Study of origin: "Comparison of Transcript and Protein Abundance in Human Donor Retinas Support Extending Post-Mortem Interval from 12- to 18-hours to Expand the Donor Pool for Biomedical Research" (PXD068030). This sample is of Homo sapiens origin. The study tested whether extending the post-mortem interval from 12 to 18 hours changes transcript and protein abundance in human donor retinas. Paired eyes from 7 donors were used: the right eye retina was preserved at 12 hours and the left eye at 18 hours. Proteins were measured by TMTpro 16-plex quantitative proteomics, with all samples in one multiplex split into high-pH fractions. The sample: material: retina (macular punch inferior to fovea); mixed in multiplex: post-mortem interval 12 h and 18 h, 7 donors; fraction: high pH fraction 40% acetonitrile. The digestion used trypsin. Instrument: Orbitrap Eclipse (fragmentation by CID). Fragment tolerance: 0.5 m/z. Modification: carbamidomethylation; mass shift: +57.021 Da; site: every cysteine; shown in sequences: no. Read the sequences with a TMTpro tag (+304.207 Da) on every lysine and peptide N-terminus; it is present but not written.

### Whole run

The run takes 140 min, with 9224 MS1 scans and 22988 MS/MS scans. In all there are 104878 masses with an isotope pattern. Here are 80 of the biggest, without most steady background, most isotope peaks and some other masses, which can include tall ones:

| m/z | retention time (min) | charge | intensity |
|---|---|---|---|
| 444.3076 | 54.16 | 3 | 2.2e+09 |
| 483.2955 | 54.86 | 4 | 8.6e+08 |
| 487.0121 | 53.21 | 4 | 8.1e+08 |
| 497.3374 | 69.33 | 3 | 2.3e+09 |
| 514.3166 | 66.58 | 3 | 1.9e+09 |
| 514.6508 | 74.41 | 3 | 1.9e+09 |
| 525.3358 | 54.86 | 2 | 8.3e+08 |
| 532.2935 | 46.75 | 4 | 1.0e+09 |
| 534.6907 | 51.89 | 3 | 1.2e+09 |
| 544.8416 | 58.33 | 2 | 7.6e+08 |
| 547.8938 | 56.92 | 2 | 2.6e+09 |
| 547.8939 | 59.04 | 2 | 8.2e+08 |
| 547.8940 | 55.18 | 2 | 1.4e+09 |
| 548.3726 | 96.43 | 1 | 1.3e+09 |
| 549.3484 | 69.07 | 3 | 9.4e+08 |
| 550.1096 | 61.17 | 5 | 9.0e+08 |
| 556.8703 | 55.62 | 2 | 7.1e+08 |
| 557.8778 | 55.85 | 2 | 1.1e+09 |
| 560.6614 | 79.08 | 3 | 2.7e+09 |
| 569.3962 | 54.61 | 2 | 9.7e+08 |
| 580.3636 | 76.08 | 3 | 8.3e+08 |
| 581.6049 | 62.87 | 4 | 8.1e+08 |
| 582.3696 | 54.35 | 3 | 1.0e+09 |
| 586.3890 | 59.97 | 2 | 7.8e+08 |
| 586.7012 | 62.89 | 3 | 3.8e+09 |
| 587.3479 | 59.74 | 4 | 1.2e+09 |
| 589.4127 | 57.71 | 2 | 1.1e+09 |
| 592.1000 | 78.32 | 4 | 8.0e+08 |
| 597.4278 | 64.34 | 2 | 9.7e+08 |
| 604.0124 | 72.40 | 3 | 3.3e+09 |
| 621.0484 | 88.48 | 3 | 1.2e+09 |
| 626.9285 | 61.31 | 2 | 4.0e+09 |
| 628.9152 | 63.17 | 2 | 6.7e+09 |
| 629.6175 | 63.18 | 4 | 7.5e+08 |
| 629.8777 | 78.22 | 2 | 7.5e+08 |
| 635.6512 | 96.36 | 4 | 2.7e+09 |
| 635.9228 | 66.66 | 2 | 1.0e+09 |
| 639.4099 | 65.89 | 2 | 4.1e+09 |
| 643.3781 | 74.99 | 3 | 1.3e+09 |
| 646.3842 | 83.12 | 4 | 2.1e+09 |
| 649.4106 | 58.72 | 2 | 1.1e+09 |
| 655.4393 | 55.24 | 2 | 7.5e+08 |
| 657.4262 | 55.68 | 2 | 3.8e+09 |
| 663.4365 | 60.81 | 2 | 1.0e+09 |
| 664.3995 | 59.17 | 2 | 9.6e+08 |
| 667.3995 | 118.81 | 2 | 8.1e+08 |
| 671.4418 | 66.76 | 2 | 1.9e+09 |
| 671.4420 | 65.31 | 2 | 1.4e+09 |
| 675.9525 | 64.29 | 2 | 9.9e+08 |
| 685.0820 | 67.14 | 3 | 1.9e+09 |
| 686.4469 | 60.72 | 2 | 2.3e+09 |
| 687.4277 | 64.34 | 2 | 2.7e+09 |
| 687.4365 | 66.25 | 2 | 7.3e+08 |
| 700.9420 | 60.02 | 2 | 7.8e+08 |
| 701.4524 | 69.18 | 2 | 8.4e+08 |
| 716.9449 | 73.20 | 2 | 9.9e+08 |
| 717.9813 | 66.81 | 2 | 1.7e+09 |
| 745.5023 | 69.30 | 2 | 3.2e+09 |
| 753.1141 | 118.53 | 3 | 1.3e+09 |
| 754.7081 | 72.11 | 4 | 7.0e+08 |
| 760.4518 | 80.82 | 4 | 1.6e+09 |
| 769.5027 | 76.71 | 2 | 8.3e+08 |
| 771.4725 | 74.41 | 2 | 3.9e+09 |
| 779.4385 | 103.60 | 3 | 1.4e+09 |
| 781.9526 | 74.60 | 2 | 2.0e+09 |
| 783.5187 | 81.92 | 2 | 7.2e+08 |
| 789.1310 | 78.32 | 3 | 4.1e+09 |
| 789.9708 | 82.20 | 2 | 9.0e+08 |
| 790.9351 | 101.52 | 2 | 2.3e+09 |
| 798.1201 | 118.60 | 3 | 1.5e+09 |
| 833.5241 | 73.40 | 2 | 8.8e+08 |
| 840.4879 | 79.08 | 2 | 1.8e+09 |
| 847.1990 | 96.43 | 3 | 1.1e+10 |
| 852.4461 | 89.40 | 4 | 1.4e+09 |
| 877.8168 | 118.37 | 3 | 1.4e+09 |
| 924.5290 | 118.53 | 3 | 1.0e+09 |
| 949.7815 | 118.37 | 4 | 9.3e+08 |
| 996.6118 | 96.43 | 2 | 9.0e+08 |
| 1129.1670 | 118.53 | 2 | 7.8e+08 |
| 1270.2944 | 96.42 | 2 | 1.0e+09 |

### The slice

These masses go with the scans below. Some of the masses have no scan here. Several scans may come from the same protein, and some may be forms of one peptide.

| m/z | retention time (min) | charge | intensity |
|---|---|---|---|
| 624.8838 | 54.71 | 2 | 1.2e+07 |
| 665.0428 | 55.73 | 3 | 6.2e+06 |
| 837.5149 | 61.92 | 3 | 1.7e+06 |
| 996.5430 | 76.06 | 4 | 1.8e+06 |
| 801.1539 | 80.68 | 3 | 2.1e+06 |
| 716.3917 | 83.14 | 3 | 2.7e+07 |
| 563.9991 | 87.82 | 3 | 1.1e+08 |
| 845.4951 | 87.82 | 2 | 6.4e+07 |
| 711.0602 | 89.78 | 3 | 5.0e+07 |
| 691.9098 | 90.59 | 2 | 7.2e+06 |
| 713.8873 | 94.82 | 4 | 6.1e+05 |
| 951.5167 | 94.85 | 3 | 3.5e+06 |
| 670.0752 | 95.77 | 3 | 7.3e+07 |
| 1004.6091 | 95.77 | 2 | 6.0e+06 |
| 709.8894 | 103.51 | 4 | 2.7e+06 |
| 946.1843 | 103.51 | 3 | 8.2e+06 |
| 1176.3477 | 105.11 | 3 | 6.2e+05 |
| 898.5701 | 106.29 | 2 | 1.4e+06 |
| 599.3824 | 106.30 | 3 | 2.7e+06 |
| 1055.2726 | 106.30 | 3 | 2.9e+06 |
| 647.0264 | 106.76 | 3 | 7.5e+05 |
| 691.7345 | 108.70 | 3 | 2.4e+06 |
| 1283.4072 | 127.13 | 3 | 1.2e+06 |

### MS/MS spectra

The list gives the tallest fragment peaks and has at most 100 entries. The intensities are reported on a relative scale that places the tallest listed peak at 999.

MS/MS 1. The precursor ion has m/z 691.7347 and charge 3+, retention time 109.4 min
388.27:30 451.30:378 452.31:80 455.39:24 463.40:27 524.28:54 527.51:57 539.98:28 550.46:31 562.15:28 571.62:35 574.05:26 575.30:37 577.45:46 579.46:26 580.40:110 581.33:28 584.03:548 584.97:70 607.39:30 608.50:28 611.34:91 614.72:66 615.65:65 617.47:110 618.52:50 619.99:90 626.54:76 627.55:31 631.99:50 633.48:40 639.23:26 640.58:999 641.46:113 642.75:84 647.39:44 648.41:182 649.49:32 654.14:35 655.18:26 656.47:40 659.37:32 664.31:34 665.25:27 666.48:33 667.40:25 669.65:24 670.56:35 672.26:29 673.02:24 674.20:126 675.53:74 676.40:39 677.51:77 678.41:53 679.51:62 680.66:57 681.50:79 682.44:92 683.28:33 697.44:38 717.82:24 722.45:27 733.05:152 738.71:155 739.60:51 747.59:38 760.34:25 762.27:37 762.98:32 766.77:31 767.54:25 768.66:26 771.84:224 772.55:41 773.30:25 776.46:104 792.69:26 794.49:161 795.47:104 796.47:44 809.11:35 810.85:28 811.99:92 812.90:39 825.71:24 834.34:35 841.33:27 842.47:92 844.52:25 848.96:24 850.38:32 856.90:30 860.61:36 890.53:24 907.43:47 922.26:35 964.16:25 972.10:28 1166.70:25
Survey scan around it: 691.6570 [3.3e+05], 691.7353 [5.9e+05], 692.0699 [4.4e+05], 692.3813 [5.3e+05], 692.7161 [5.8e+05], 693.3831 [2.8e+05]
First choice: LSSFWQLIVDEK
ID confidence: 0.90
From: Stalled ribosome sensor GCN1 (GCN1, Q92616)
Fragment matches:
mz,ion
451.30,y1
452.31,y1 isotope
580.40,y2
581.33,y2 isotope
584.03,b7^2+
640.58,b8^2+
738.71,b10-18^2+
794.49,y4
795.47,y4 isotope
811.99,b11^2+
1166.70,b7

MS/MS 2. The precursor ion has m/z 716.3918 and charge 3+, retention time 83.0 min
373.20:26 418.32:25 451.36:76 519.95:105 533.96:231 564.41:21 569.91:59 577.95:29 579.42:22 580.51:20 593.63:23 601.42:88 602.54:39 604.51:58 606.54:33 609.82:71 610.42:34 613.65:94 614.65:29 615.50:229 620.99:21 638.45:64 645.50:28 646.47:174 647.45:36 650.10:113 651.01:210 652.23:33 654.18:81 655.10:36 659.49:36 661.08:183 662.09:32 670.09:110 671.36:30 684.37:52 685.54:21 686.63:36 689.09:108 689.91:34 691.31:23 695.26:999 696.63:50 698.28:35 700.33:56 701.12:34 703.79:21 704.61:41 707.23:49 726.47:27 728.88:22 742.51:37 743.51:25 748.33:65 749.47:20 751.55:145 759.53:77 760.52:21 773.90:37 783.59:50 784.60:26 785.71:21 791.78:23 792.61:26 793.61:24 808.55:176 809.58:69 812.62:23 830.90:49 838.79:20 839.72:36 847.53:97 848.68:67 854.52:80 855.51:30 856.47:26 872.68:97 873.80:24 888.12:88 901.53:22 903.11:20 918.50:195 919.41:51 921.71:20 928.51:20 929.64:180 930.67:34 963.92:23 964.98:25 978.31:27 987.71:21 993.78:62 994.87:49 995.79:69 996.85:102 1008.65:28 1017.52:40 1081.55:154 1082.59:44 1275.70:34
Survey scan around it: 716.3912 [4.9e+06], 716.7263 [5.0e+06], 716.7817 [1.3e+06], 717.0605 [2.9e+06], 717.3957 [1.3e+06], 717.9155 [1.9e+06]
First choice: ILDLLGHYAVM(+15.99)NNPTR
ID confidence: 0.99
From: Interleukin enhancer-binding factor 2 (ILF2, Q12905)
Fragment matches:
mz,ion
373.20,y3
418.32,b1
533.96,b7^2+ or y14-18^3+
601.42,y5
602.54,y5 isotope
609.82,y10^2+
615.50,b8^2+
646.47,b3
647.45,b3 isotope
651.01,b9^2+
695.26,y12^2+
748.33,y6
749.47,y6 isotope
751.55,y13^2+
759.53,b4
760.52,b4 isotope
847.53,y7
848.68,y7 isotope
872.68,b5
873.80,b5 isotope
888.12,b13^2+
918.50,y8
919.41,y8 isotope
929.64,b6
930.67,b6 isotope
1081.55,y9
1082.59,y9 isotope
1275.70,y11

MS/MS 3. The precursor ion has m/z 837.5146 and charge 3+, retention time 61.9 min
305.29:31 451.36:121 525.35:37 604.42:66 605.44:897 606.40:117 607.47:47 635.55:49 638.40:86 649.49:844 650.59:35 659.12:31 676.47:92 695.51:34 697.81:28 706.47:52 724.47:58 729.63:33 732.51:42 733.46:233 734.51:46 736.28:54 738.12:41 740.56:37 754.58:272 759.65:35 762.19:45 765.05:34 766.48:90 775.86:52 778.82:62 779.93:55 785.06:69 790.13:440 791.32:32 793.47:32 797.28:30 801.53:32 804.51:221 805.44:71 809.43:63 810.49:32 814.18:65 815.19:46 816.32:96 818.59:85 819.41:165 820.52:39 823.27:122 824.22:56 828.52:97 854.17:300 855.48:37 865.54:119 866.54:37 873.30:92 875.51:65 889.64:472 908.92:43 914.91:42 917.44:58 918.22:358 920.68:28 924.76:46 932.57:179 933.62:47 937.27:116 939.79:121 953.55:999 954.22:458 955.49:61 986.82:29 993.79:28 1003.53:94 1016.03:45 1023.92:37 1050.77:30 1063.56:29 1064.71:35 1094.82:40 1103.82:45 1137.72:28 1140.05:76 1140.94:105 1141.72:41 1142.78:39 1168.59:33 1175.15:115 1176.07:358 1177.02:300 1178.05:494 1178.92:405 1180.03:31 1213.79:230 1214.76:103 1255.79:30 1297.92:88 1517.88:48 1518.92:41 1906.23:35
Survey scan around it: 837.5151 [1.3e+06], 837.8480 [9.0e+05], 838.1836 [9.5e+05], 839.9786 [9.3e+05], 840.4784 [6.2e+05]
First choice: GYLGAVKPLAGAAGAPGK
ID confidence: 0.99
From: E3 SUMO-protein ligase CBX4 (CBX4, O00257)
Fragment matches:
mz,ion
451.36,y1
525.35,b2
605.44,y3
606.40,y3 isotope
638.40,b3
649.49,b7^2+
676.47,y4
695.51,b4
733.46,y5
734.51,y5 isotope
754.58,b9^2+
766.48,b5
790.13,b10^2+
804.51,y6
805.44,y6 isotope
818.59,b11^2+
823.27,y12^2+
854.17,b12^2+
865.54,b6
866.54,b6 isotope
873.30,y13^2+
875.51,y7
889.64,b13^2+
918.22,b14^2+
932.57,y8
933.62,y8 isotope
937.27,y15^2+
953.55,b15^2+
1003.53,y9
1213.79,y11
1214.76,y11 isotope
1297.92,b7
1906.23,b15

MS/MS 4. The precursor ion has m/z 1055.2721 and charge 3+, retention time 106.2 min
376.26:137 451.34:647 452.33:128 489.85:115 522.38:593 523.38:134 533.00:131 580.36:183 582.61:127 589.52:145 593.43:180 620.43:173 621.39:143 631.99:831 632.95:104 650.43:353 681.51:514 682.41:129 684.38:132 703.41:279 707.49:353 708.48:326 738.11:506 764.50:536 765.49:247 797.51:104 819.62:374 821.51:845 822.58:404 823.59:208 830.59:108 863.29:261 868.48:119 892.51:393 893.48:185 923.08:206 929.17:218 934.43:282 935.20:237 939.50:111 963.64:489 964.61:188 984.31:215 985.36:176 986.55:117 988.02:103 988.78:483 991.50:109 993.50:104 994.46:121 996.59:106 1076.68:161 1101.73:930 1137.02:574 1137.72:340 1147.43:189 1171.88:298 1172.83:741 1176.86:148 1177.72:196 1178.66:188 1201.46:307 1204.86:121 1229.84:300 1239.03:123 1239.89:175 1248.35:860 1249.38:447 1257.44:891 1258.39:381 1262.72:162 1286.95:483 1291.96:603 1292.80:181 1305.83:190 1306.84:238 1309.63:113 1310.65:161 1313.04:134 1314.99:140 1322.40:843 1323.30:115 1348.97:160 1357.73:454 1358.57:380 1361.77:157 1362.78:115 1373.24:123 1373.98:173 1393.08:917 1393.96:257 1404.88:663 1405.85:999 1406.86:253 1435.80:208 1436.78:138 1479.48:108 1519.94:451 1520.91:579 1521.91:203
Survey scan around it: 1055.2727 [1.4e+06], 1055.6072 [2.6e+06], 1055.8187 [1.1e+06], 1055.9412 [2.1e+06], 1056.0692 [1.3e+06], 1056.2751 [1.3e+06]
First choice: APFPLYALQVDPSTGLLIAAGGGGAAK
ID confidence: 0.99
From: Guanine nucleotide-exchange factor SEC12 (PREB, Q9HCU5)
Fragment matches:
mz,ion
376.26,b1
451.34,y1
452.33,y1 isotope
522.38,y2
523.38,y2 isotope
593.43,y3
620.43,b3
650.43,y4
707.49,y5
764.50,y6
765.49,y6 isotope
821.51,y7
822.58,y7 isotope
830.59,b5
892.51,y8
893.48,y8 isotope
963.64,y9
964.61,y9 isotope
988.02,b16^2+
1076.68,y10
1137.02,b19^2+
1177.72,b8
1305.83,b9
1357.73,b26^2+
1404.88,b10
1519.94,b11

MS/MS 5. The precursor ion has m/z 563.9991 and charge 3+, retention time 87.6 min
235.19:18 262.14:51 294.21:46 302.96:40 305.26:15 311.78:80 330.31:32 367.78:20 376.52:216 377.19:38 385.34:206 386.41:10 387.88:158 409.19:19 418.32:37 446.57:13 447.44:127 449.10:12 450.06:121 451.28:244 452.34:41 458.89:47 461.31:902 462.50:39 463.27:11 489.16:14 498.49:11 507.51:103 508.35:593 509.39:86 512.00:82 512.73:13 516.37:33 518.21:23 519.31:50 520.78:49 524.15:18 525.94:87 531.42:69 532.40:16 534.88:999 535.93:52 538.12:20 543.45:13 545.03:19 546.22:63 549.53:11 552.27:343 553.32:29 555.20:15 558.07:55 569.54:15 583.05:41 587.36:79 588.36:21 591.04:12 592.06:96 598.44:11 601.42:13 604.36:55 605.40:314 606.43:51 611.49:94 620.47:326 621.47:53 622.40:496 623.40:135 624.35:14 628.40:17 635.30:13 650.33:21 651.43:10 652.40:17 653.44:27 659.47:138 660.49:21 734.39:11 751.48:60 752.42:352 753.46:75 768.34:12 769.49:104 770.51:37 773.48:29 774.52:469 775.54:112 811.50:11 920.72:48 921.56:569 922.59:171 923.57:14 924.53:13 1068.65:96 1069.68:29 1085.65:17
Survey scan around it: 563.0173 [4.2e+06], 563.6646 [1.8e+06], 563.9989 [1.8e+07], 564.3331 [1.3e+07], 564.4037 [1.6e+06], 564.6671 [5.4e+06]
First choice: LLQDFFNGK
ID confidence: 0.99
From: Heat shock cognate 71 kDa protein (HSPA8, P11142) (or a close relative)
Fragment matches:
mz,ion
311.78,y3^2+
385.34,y4^2+
387.88,b4^2+
418.32,b1
451.28,y1
458.89,y5^2+
461.31,b5^2+
507.51,y6-18^2+
508.35,y2
509.39,y2 isotope
516.37,y6^2+
525.94,b6-18^2+
531.42,b2
532.40,b2 isotope
534.88,b6^2+
592.06,b7^2+
604.36,y3-18
605.40,y3-17
606.43,y3-17 isotope
611.49,b8-18^2+
620.47,b8^2+
622.40,y3
623.40,y3 isotope
659.47,b3
660.49,b3 isotope
769.49,y4
770.51,y4 isotope
774.52,b4
775.54,b4 isotope
921.56,b5
922.59,b5 isotope
1068.65,b6
1069.68,b6 isotope

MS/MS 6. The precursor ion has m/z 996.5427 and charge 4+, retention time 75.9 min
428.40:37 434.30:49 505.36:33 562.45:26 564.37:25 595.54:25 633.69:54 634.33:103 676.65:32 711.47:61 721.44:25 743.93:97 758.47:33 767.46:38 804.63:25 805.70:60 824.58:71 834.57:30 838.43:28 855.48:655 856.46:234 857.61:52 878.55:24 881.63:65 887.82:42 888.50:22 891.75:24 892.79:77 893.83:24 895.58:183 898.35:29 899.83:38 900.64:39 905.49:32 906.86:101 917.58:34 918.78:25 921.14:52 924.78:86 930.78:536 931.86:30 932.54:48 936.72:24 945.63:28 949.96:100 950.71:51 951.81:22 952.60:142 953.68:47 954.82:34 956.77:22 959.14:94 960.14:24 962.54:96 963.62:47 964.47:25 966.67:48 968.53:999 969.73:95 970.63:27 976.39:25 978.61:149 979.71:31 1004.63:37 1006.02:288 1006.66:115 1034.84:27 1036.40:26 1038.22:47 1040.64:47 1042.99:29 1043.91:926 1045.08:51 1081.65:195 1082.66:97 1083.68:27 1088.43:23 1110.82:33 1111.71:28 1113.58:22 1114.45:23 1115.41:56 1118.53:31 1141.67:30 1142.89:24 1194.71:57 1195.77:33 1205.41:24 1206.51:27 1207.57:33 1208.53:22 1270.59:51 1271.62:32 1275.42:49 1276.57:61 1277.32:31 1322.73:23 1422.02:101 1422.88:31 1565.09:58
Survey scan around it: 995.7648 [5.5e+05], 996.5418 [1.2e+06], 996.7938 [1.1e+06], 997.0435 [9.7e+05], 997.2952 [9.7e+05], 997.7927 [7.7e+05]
First choice: IICILSHPIKN(+0.98)TNDANSCQIIIPQNQVNR
ID confidence: 0.60
Also possible: IICILSHPIKNTNDAN(+0.98)SCQIIIPQNQVNR, 0.20; IICILSHPIKNTN(+0.98)DANSCQIIIPQNQVNR, 0.10
From: Rab GDP dissociation inhibitor alpha (GDI1, P31150)
Fragment matches (top candidate):
mz,ion
743.93,b14^3+
758.47,y6
804.63,b4
855.48,y7
856.46,y7 isotope
917.58,b5
930.78,b19^3+
949.96,b11^2+
962.54,b20-18^3+ or b20-17^3+
968.53,y8
1004.63,b6
1006.02,b21^3+
1043.91,b22^3+
1081.65,y9
1082.66,y9 isotope
1141.67,b7
1194.71,y10
1195.77,y10 isotope
1322.73,y11
1422.02,y22^2+

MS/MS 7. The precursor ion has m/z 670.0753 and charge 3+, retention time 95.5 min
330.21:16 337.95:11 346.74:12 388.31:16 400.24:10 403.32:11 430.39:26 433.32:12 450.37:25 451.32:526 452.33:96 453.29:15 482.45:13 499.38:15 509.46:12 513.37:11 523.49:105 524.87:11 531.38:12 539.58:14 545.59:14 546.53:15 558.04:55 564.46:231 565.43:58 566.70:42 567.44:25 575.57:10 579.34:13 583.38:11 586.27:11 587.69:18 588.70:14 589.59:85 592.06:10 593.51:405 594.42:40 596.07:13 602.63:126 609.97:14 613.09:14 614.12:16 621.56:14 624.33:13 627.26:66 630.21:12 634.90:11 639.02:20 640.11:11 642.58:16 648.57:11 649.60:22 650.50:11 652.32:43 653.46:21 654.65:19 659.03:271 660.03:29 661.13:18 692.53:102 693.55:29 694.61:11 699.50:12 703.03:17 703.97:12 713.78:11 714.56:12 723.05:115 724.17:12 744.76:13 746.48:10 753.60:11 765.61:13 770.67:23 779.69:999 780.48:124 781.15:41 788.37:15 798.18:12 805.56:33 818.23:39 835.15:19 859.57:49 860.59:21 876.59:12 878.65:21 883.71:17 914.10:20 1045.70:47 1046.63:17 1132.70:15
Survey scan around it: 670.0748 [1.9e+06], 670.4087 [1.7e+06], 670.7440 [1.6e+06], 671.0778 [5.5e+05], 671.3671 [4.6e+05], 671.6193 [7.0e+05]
First choice: EALQLWSALQLK
ID confidence: 0.99
From: Ketosamine-3-kinase (FN3KRP, Q9HA64)
Fragment matches:
mz,ion
451.32,y1
452.33,y1 isotope
523.49,b6^2+
558.04,b7-18^2+
564.46,y2
565.43,y2 isotope
593.51,b8-18^2+
602.63,b8^2+
659.03,b9^2+
692.53,y3
693.55,y3 isotope
723.05,b10^2+
770.67,b11-18^2+
779.69,b11^2+
805.56,y4
859.57,b5
860.59,b5 isotope
1045.70,b6
1046.63,b6 isotope

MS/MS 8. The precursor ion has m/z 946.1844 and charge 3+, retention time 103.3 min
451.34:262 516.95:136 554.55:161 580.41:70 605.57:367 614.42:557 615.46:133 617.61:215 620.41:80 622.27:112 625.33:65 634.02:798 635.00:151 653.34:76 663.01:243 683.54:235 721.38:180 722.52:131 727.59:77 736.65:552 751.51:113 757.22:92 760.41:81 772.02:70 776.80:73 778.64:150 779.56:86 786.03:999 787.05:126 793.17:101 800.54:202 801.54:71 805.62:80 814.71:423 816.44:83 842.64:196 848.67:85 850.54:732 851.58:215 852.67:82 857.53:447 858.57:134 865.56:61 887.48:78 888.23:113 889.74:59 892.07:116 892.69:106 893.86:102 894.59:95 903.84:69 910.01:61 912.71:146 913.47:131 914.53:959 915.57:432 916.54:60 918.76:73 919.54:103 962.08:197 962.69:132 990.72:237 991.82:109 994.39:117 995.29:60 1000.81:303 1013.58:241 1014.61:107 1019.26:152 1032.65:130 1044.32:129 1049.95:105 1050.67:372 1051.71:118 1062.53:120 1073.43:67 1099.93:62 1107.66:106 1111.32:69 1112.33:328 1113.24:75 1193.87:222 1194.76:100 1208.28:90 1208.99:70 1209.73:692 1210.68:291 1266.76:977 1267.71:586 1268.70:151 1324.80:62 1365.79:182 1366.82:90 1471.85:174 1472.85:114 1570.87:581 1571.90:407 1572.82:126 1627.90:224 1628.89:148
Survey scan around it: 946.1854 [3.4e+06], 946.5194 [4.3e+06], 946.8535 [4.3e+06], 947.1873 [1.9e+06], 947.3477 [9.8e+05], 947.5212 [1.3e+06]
First choice: TLTMVSLGCGFVGPVVGGWYK
ID confidence: 0.99
From: Mitochondrial inner membrane protein Mpv17 (MPV17, P39210)
Fragment matches:
mz,ion
451.34,y1
605.57,y8^2+
614.42,y2
615.46,y2 isotope
620.41,b3
634.02,y9^2+
663.01,b10^2+
683.54,y10^2+
727.59,b11-18^2+
736.65,b11^2+
751.51,b4
757.22,y11^2+
800.54,y3
801.54,y3 isotope
805.62,b13-18^2+
814.71,b13^2+
850.54,b5
851.58,b5 isotope
857.53,y4
858.57,y4 isotope
865.56,y13^2+
912.71,b15^2+
914.53,y5
915.57,y5 isotope
919.54,b6-18
962.08,b16^2+
990.72,b17^2+
994.39,y16^2+
1013.58,y6
1014.61,y6 isotope
1019.26,b18^2+
1032.65,b7-18
1050.67,b7
1051.71,b7 isotope
1107.66,b8
1112.33,b19^2+
1193.87,b20^2+
1209.73,y8
1210.68,y8 isotope
1266.76,y9
1324.80,b10
1365.79,y10
1366.82,y10 isotope
1471.85,b11
1472.85,b11 isotope
1570.87,b12
1571.90,b12 isotope
1627.90,b13
1628.89,b13 isotope

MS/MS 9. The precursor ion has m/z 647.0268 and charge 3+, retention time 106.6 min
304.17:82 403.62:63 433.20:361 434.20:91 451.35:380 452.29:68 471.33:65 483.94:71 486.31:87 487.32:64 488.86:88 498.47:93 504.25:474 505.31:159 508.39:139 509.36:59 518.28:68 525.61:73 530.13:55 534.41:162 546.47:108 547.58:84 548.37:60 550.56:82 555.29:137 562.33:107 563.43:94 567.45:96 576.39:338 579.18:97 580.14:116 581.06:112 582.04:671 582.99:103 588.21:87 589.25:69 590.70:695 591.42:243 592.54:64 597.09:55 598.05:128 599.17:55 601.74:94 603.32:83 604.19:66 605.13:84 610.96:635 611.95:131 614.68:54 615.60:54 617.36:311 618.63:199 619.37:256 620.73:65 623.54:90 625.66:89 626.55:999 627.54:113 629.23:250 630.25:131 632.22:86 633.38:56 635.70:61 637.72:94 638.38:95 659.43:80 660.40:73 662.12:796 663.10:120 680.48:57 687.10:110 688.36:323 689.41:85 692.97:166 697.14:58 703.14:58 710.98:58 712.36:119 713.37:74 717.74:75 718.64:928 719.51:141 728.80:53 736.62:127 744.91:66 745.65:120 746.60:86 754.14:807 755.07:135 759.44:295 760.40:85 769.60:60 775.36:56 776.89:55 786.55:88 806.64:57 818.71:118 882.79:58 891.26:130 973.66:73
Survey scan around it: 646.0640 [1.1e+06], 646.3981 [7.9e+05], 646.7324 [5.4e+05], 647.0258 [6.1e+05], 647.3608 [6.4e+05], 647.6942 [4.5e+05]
First choice: QLIFCTLAALAEER
ID confidence: 0.99
From: tRNA (guanine(27)-N(2))-dimethyltransferase (TRMT1L, Q7Z2T5)
Fragment matches:
mz,ion
304.17,y2
433.20,y3
434.20,y3 isotope
504.25,y4
505.31,y4 isotope
518.28,a2
567.45,y10^2+
582.04,b7-18^2+
590.70,b7^2+
617.36,y5
626.55,b8^2+
659.43,b3
662.12,b9^2+
688.36,y6
689.41,y6 isotope
718.64,b10^2+
754.14,b11^2+ or y13^2+
759.44,y7
760.40,y7 isotope
806.64,b4
818.71,b12^2+
973.66,y9

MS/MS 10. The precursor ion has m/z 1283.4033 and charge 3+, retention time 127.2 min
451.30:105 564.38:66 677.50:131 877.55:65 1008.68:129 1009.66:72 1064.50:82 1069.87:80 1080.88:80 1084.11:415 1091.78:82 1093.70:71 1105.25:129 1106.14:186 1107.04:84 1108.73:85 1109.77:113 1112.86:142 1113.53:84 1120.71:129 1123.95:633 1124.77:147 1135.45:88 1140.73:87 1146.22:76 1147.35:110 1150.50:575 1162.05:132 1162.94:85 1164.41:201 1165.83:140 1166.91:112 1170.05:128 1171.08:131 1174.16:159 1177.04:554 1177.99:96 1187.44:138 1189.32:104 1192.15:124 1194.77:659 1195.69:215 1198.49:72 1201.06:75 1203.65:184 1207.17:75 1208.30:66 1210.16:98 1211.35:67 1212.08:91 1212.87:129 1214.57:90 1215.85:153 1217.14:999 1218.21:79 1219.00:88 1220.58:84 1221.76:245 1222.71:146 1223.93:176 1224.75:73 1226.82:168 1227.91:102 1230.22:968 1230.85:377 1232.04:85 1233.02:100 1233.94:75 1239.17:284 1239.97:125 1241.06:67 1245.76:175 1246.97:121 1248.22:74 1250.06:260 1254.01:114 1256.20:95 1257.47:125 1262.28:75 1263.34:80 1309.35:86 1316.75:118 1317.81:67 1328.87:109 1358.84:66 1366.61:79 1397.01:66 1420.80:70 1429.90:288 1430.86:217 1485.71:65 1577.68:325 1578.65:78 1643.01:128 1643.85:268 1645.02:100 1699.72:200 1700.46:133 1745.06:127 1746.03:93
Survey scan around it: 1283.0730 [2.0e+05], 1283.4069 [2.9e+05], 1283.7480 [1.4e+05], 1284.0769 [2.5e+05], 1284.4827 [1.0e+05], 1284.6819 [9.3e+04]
First choice: SEN(+0.98)VQDLLLLDVTPLSLGIETAGGVMTVLIK
ID confidence: 0.20
Also possible: SENVQ(+0.98)DLLLLDVTPLSLGIETAGGVMTVLIK, 0.05; another sequence or form, 0.75
From: Heat shock cognate 71 kDa protein (HSPA8, P11142), if the peptide is right
Fragment matches (top candidate):
mz,ion
451.30,y1
564.38,y2
677.50,y3
877.55,y5
1008.68,y6
1009.66,y6 isotope
1093.70,y19-18^2+
1203.65,y9-18
1210.16,y21^2+
1221.76,y9
1222.71,y9 isotope
1420.80,b25^2+
1577.68,b28-18^2+
1643.01,b29^2+
1699.72,b30^2+

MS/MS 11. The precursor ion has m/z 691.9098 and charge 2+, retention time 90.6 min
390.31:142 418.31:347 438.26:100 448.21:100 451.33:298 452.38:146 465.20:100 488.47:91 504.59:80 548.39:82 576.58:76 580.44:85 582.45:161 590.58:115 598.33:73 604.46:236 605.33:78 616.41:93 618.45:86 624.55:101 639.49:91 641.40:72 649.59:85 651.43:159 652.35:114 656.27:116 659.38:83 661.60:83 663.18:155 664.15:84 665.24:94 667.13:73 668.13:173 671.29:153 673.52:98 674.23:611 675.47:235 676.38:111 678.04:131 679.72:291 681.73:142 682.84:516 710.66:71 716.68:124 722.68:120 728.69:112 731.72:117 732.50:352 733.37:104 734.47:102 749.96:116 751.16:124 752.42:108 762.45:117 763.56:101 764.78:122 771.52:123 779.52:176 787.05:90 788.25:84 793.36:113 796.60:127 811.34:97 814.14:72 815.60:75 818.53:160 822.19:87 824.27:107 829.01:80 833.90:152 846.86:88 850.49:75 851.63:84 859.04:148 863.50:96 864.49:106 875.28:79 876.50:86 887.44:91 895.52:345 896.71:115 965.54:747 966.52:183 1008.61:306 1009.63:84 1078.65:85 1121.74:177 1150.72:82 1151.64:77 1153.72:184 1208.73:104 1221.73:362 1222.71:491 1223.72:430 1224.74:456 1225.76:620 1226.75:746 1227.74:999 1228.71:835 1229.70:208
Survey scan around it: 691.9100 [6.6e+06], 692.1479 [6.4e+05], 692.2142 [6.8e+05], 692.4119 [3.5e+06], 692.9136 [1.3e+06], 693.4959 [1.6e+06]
First choice: LWQYLLSR
ID confidence: 0.99
From: Catechol O-methyltransferase domain-containing protein 1 (COMTD1, Q86VU5)
Fragment matches:
mz,ion
390.31,a1
418.31,b1
488.47,y4
576.58,a2
604.46,b2
605.33,b2 isotope
651.43,y5
682.84,parent-18^2+
732.50,b3
733.37,b3 isotope
762.45,y6-17
779.52,y6
895.52,b4
896.71,b4 isotope
965.54,y7
966.52,y7 isotope
1008.61,b5
1009.63,b5 isotope
1121.74,b6
1208.73,b7

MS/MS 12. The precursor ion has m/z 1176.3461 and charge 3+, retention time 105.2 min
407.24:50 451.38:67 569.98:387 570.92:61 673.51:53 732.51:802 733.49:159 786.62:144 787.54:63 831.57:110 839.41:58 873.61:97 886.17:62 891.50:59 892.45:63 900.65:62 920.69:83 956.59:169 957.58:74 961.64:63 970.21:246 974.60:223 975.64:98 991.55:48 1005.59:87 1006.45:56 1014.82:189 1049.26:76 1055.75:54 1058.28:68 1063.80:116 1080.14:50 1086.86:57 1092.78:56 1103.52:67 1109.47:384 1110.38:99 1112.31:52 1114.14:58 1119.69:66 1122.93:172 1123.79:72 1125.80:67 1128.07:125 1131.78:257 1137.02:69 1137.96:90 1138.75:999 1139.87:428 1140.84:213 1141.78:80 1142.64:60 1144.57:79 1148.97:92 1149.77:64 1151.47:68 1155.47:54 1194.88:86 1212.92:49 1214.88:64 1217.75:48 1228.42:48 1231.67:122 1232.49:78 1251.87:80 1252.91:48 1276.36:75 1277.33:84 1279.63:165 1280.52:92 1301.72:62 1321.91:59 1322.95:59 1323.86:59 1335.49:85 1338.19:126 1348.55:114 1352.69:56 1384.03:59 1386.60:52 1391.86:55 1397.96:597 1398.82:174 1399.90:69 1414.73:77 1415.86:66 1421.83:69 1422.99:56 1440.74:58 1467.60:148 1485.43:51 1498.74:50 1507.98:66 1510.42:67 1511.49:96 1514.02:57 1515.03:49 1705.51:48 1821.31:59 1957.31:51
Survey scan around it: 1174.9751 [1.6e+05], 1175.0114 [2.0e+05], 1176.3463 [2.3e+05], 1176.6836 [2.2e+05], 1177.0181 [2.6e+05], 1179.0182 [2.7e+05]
First choice: LIAALSTPSQQVQESVASCLPPLVPAIK at M+1
ID confidence: 0.98
From: Stalled ribosome sensor GCN1 (GCN1, Q92616)
Fragment matches:
mz,ion
451.38,y1
569.98,y8^2+
673.51,b4
732.51,y4
733.49,y4 isotope
786.62,b5
787.54,b5 isotope
831.57,y5
873.61,b6
886.17,b14^2+
920.69,b15-18^2+
956.59,b7-18
957.58,b7-18 isotope
970.21,b16-18^2+
974.60,b7
975.64,b7 isotope
1005.59,b17-18^2+
1014.82,b17^2+
1058.28,b18^2+
1137.96,b19^2+
1138.75,y8
1139.87,y8 isotope
1194.88,b20^2+
1228.42,y20^2+
1251.87,y9
1252.91,y9 isotope
1348.55,b23^2+
1397.96,b24^2+
1414.73,b11
1415.86,b11 isotope
1514.02,b12
1515.03,b12 isotope

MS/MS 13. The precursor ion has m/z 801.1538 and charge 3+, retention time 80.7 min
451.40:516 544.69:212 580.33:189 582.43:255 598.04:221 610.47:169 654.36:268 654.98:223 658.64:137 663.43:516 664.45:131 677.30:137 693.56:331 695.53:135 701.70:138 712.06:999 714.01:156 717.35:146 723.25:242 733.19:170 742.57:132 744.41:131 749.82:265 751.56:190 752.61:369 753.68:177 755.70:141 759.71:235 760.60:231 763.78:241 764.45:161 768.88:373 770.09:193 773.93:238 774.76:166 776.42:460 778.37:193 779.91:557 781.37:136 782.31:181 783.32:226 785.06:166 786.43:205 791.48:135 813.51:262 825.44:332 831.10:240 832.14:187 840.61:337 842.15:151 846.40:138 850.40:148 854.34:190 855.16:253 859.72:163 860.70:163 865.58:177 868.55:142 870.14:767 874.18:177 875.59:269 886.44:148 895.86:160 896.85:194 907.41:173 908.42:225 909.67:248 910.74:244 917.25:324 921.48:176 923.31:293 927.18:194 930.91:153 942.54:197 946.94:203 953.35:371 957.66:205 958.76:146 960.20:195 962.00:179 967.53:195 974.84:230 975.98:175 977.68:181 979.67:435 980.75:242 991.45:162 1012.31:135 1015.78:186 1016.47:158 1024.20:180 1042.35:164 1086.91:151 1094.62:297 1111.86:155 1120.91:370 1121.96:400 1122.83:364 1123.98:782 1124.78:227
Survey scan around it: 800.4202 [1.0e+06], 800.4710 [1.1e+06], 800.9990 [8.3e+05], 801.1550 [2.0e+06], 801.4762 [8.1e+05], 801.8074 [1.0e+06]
First choice: KGWLTIN(+0.98)NIGIMK
ID confidence: 0.95
From: Dynamin-1 (DNM1, Q05193)
Fragment matches:
mz,ion
451.40,y1
582.43,y2
695.53,y3
752.61,y4
753.68,y4 isotope
768.88,b8^2+
825.44,b9^2+
865.58,y5
979.67,y6
1094.62,y7

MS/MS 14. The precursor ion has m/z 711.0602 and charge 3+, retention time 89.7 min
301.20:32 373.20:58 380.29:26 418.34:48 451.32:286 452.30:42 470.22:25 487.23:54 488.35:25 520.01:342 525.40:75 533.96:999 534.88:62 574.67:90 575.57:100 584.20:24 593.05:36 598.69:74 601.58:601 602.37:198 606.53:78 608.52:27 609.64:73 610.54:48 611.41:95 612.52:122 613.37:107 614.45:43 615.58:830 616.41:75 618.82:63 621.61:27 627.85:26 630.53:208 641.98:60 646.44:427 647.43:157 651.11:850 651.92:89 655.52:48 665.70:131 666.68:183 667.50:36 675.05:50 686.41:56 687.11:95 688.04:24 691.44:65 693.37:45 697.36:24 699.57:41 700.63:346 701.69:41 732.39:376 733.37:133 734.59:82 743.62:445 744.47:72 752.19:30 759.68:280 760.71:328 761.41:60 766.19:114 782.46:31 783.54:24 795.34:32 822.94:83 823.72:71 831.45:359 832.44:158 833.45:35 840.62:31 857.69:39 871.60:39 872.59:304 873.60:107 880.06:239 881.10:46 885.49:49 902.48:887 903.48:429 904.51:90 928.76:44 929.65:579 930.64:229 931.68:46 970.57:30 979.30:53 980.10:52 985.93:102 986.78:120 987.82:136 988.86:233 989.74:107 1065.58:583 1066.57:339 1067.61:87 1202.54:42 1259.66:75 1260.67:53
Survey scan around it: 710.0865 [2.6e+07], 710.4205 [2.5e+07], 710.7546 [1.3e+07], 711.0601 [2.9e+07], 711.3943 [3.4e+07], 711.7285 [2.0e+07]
Compared with scan 2, this peptide measures about 15.99 Da lighter. Shared peaks include that scan's b1, b3, b4, b5, b6, b8^2+, b9^2+ and y3. Moved by the same mass, divided by the ion's charge: scan 2's b13^2+ to 880.06, y6 to 732.39, y7 to 831.45, y8 to 902.48, y9 to 1065.58.
First choice: ILDLLGHYAVMNNPTR
ID confidence: 0.99
From: Interleukin enhancer-binding factor 2 (ILF2, Q12905)
Fragment matches:
mz,ion
301.20,y5^2+
373.20,y3
418.34,b1
487.23,y4
601.58,y10^2+ or y5
615.58,b8^2+
630.53,y11^2+
646.44,b3
647.43,b3 isotope
651.11,b9^2+
687.11,y12^2+
700.63,b10^2+
732.39,y6
733.37,y6 isotope
743.62,y13^2+
759.68,b4
766.19,b11^2+
822.94,b12^2+
831.45,y7
832.44,y7 isotope
872.59,b5
873.60,b5 isotope
880.06,b13^2+
885.49,y8-17
902.48,y8
903.48,y8 isotope
929.65,b6
930.64,b6 isotope
1065.58,y9
1066.57,y9 isotope
1202.54,y10
1259.66,y11
1260.67,y11 isotope

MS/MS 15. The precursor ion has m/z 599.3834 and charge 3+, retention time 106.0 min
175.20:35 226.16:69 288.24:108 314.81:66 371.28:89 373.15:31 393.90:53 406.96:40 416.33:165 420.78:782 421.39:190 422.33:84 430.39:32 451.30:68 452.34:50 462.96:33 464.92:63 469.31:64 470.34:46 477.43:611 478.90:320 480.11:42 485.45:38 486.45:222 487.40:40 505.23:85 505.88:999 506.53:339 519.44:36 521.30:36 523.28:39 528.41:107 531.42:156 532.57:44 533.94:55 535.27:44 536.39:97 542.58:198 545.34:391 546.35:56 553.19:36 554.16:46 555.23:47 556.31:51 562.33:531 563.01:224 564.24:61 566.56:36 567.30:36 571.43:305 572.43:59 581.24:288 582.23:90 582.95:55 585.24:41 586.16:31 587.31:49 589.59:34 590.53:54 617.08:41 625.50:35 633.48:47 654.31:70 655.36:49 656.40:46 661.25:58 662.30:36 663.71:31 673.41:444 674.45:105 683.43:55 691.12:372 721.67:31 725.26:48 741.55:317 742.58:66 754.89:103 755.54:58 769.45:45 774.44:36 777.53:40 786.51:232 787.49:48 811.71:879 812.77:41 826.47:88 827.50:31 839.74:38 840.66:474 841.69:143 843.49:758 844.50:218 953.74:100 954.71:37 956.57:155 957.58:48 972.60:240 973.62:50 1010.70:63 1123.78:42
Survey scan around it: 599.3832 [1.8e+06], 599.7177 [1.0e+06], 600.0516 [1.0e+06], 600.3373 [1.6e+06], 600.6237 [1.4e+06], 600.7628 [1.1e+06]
First choice: LIPLVLGLQEQLR
ID confidence: 0.99
From: Importin-13 (IPO13, O94829)
Fragment matches:
mz,ion
175.20,y1
288.24,y2
371.28,b4^2+
393.90,y6^2+
416.33,y3
420.78,b5^2+
477.43,b6^2+
478.90,y8^2+
505.88,b7^2+
528.41,y9^2+
531.42,b2
532.57,b2 isotope
545.34,y4
546.35,y4 isotope
562.33,b8^2+
633.48,y11^2+
673.41,y5
674.45,y5 isotope
691.12,b10^2+
741.55,b4
742.58,b4 isotope
754.89,b11^2+
786.51,y6
787.49,y6 isotope
811.71,b12^2+
826.47,y7-17
827.50,y7-17 isotope
840.66,b5
841.69,b5 isotope
843.49,y7
844.50,y7 isotope
953.74,b6
954.71,b6 isotope
956.57,y8
957.58,y8 isotope
1010.70,b7
1123.78,b8

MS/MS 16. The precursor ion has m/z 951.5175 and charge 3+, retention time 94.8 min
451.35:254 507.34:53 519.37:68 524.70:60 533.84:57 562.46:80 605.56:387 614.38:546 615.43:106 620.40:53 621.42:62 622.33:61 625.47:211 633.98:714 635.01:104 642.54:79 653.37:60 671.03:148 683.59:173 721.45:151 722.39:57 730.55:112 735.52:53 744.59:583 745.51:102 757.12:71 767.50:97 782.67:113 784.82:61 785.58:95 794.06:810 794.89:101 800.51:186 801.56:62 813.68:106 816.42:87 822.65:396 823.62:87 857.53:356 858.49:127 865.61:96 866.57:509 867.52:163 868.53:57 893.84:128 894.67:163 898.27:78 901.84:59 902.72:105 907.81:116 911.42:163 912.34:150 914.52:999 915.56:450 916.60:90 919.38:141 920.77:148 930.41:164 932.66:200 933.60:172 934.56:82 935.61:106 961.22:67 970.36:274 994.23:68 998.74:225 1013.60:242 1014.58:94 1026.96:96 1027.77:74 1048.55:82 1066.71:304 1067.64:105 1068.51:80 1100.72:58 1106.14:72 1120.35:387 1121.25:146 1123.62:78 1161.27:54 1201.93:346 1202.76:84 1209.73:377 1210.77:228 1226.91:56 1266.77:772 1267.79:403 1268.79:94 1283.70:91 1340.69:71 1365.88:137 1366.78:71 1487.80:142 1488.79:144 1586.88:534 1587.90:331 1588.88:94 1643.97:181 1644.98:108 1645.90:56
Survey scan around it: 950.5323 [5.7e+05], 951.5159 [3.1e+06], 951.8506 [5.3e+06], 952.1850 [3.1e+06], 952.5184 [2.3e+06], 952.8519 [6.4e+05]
Relative to scan 8, the neutral mass is about 16.00 Da heavier. Recurring here: scan 8's y8^2+, y9, y9^2+, y10, y10^2+, y11^2+, y13^2+ and y16^2+. Shifted by that mass: that scan's b4 to 767.50, b5 to 866.57, b7 to 1066.71, b8 to 1123.62, b10 to 1340.69.
First choice: TLTM(+15.99)VSLGCGFVGPVVGGWYK
ID confidence: 0.99
From: Mitochondrial inner membrane protein Mpv17 (MPV17, P39210)
Fragment matches:
mz,ion
451.35,y1
507.34,y6^2+
519.37,b2
605.56,y8^2+
614.38,y2
615.43,y2 isotope
620.40,b3
633.98,y9^2+
671.03,b10^2+
683.59,y10^2+
735.52,b11-18^2+
744.59,b11^2+
757.12,y11^2+
767.50,b4
785.58,y12^2+
794.06,b12^2+
800.51,y3
801.56,y3 isotope
813.68,b13-18^2+
822.65,b13^2+
857.53,y4
858.49,y4 isotope
865.61,y13^2+
866.57,b5
867.52,b5 isotope
914.52,y5
915.56,y5 isotope
920.77,b15^2+
935.61,b6-18
961.22,b16-18^2+
970.36,b16^2+
994.23,y16^2+
998.74,b17^2+
1013.60,y6
1014.58,y6 isotope
1026.96,b18^2+
1048.55,b7-18
1066.71,b7
1067.64,b7 isotope
1120.35,b19^2+
1123.62,b8
1201.93,b20^2+
1209.73,y8
1210.77,y8 isotope
1266.77,y9
1267.79,y9 isotope
1283.70,b9
1340.69,b10
1365.88,y10
1366.78,y10 isotope
1487.80,b11
1488.79,b11 isotope
1586.88,b12
1587.90,b12 isotope
1643.97,b13
1644.98,b13 isotope

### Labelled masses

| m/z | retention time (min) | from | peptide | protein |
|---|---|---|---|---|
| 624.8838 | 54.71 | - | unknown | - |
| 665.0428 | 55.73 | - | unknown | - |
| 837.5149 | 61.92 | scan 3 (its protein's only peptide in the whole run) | GYLGAVKPLAGAAGAPGK | CBX4 (rests on one peptide) |
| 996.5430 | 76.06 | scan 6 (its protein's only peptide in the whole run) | IICILSHPIKN(+0.98)TNDANSCQIIIPQNQVNR (site uncertain) | GDI1 (rests on one peptide) |
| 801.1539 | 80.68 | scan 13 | KGWLTIN(+0.98)NIGIMK | DNM1 |
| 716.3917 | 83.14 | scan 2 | ILDLLGHYAVM(+15.99)NNPTR | ILF2 |
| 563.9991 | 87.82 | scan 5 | LLQDFFNGK | HSPA8 (or a close relative) |
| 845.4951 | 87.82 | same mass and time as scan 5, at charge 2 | LLQDFFNGK | HSPA8 (or a close relative) |
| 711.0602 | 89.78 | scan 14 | ILDLLGHYAVMNNPTR | ILF2 |
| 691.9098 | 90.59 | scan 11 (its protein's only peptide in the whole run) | LWQYLLSR | COMTD1 (rests on one peptide) |
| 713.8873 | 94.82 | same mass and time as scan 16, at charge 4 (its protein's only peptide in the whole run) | TLTM(+15.99)VSLGCGFVGPVVGGWYK | MPV17 (rests on one peptide) |
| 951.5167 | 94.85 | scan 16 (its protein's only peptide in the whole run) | TLTM(+15.99)VSLGCGFVGPVVGGWYK | MPV17 (rests on one peptide) |
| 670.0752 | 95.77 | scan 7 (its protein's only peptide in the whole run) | EALQLWSALQLK | FN3KRP (rests on one peptide) |
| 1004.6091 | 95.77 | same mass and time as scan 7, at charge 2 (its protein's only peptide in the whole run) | EALQLWSALQLK | FN3KRP (rests on one peptide) |
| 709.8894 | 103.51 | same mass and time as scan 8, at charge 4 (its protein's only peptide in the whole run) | TLTMVSLGCGFVGPVVGGWYK | MPV17 (rests on one peptide) |
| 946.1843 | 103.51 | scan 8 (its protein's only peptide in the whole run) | TLTMVSLGCGFVGPVVGGWYK | MPV17 (rests on one peptide) |
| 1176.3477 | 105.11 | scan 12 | LIAALSTPSQQVQESVASCLPPLVPAIK at M+1 | GCN1 |
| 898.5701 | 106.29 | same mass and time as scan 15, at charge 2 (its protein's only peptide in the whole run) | LIPLVLGLQEQLR | IPO13 (rests on one peptide) |
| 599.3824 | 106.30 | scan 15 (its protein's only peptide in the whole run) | LIPLVLGLQEQLR | IPO13 (rests on one peptide) |
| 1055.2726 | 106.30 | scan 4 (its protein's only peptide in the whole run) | APFPLYALQVDPSTGLLIAAGGGGAAK | PREB (rests on one peptide) |
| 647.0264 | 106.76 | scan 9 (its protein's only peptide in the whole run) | QLIFCTLAALAEER | TRMT1L (rests on one peptide) |
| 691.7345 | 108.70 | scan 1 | LSSFWQLIVDEK | GCN1 |
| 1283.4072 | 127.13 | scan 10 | SEN(+0.98)VQDLLLLDVTPLSLGIETAGGVMTVLIK (only a guess) | HSPA8, if the peptide is right |

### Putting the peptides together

- Scans 1 and 12: 2 peptides of Stalled ribosome sensor GCN1 (GCN1, Q92616). These scans cover residues 510-521 and 1344-1371 of its 2671 residues.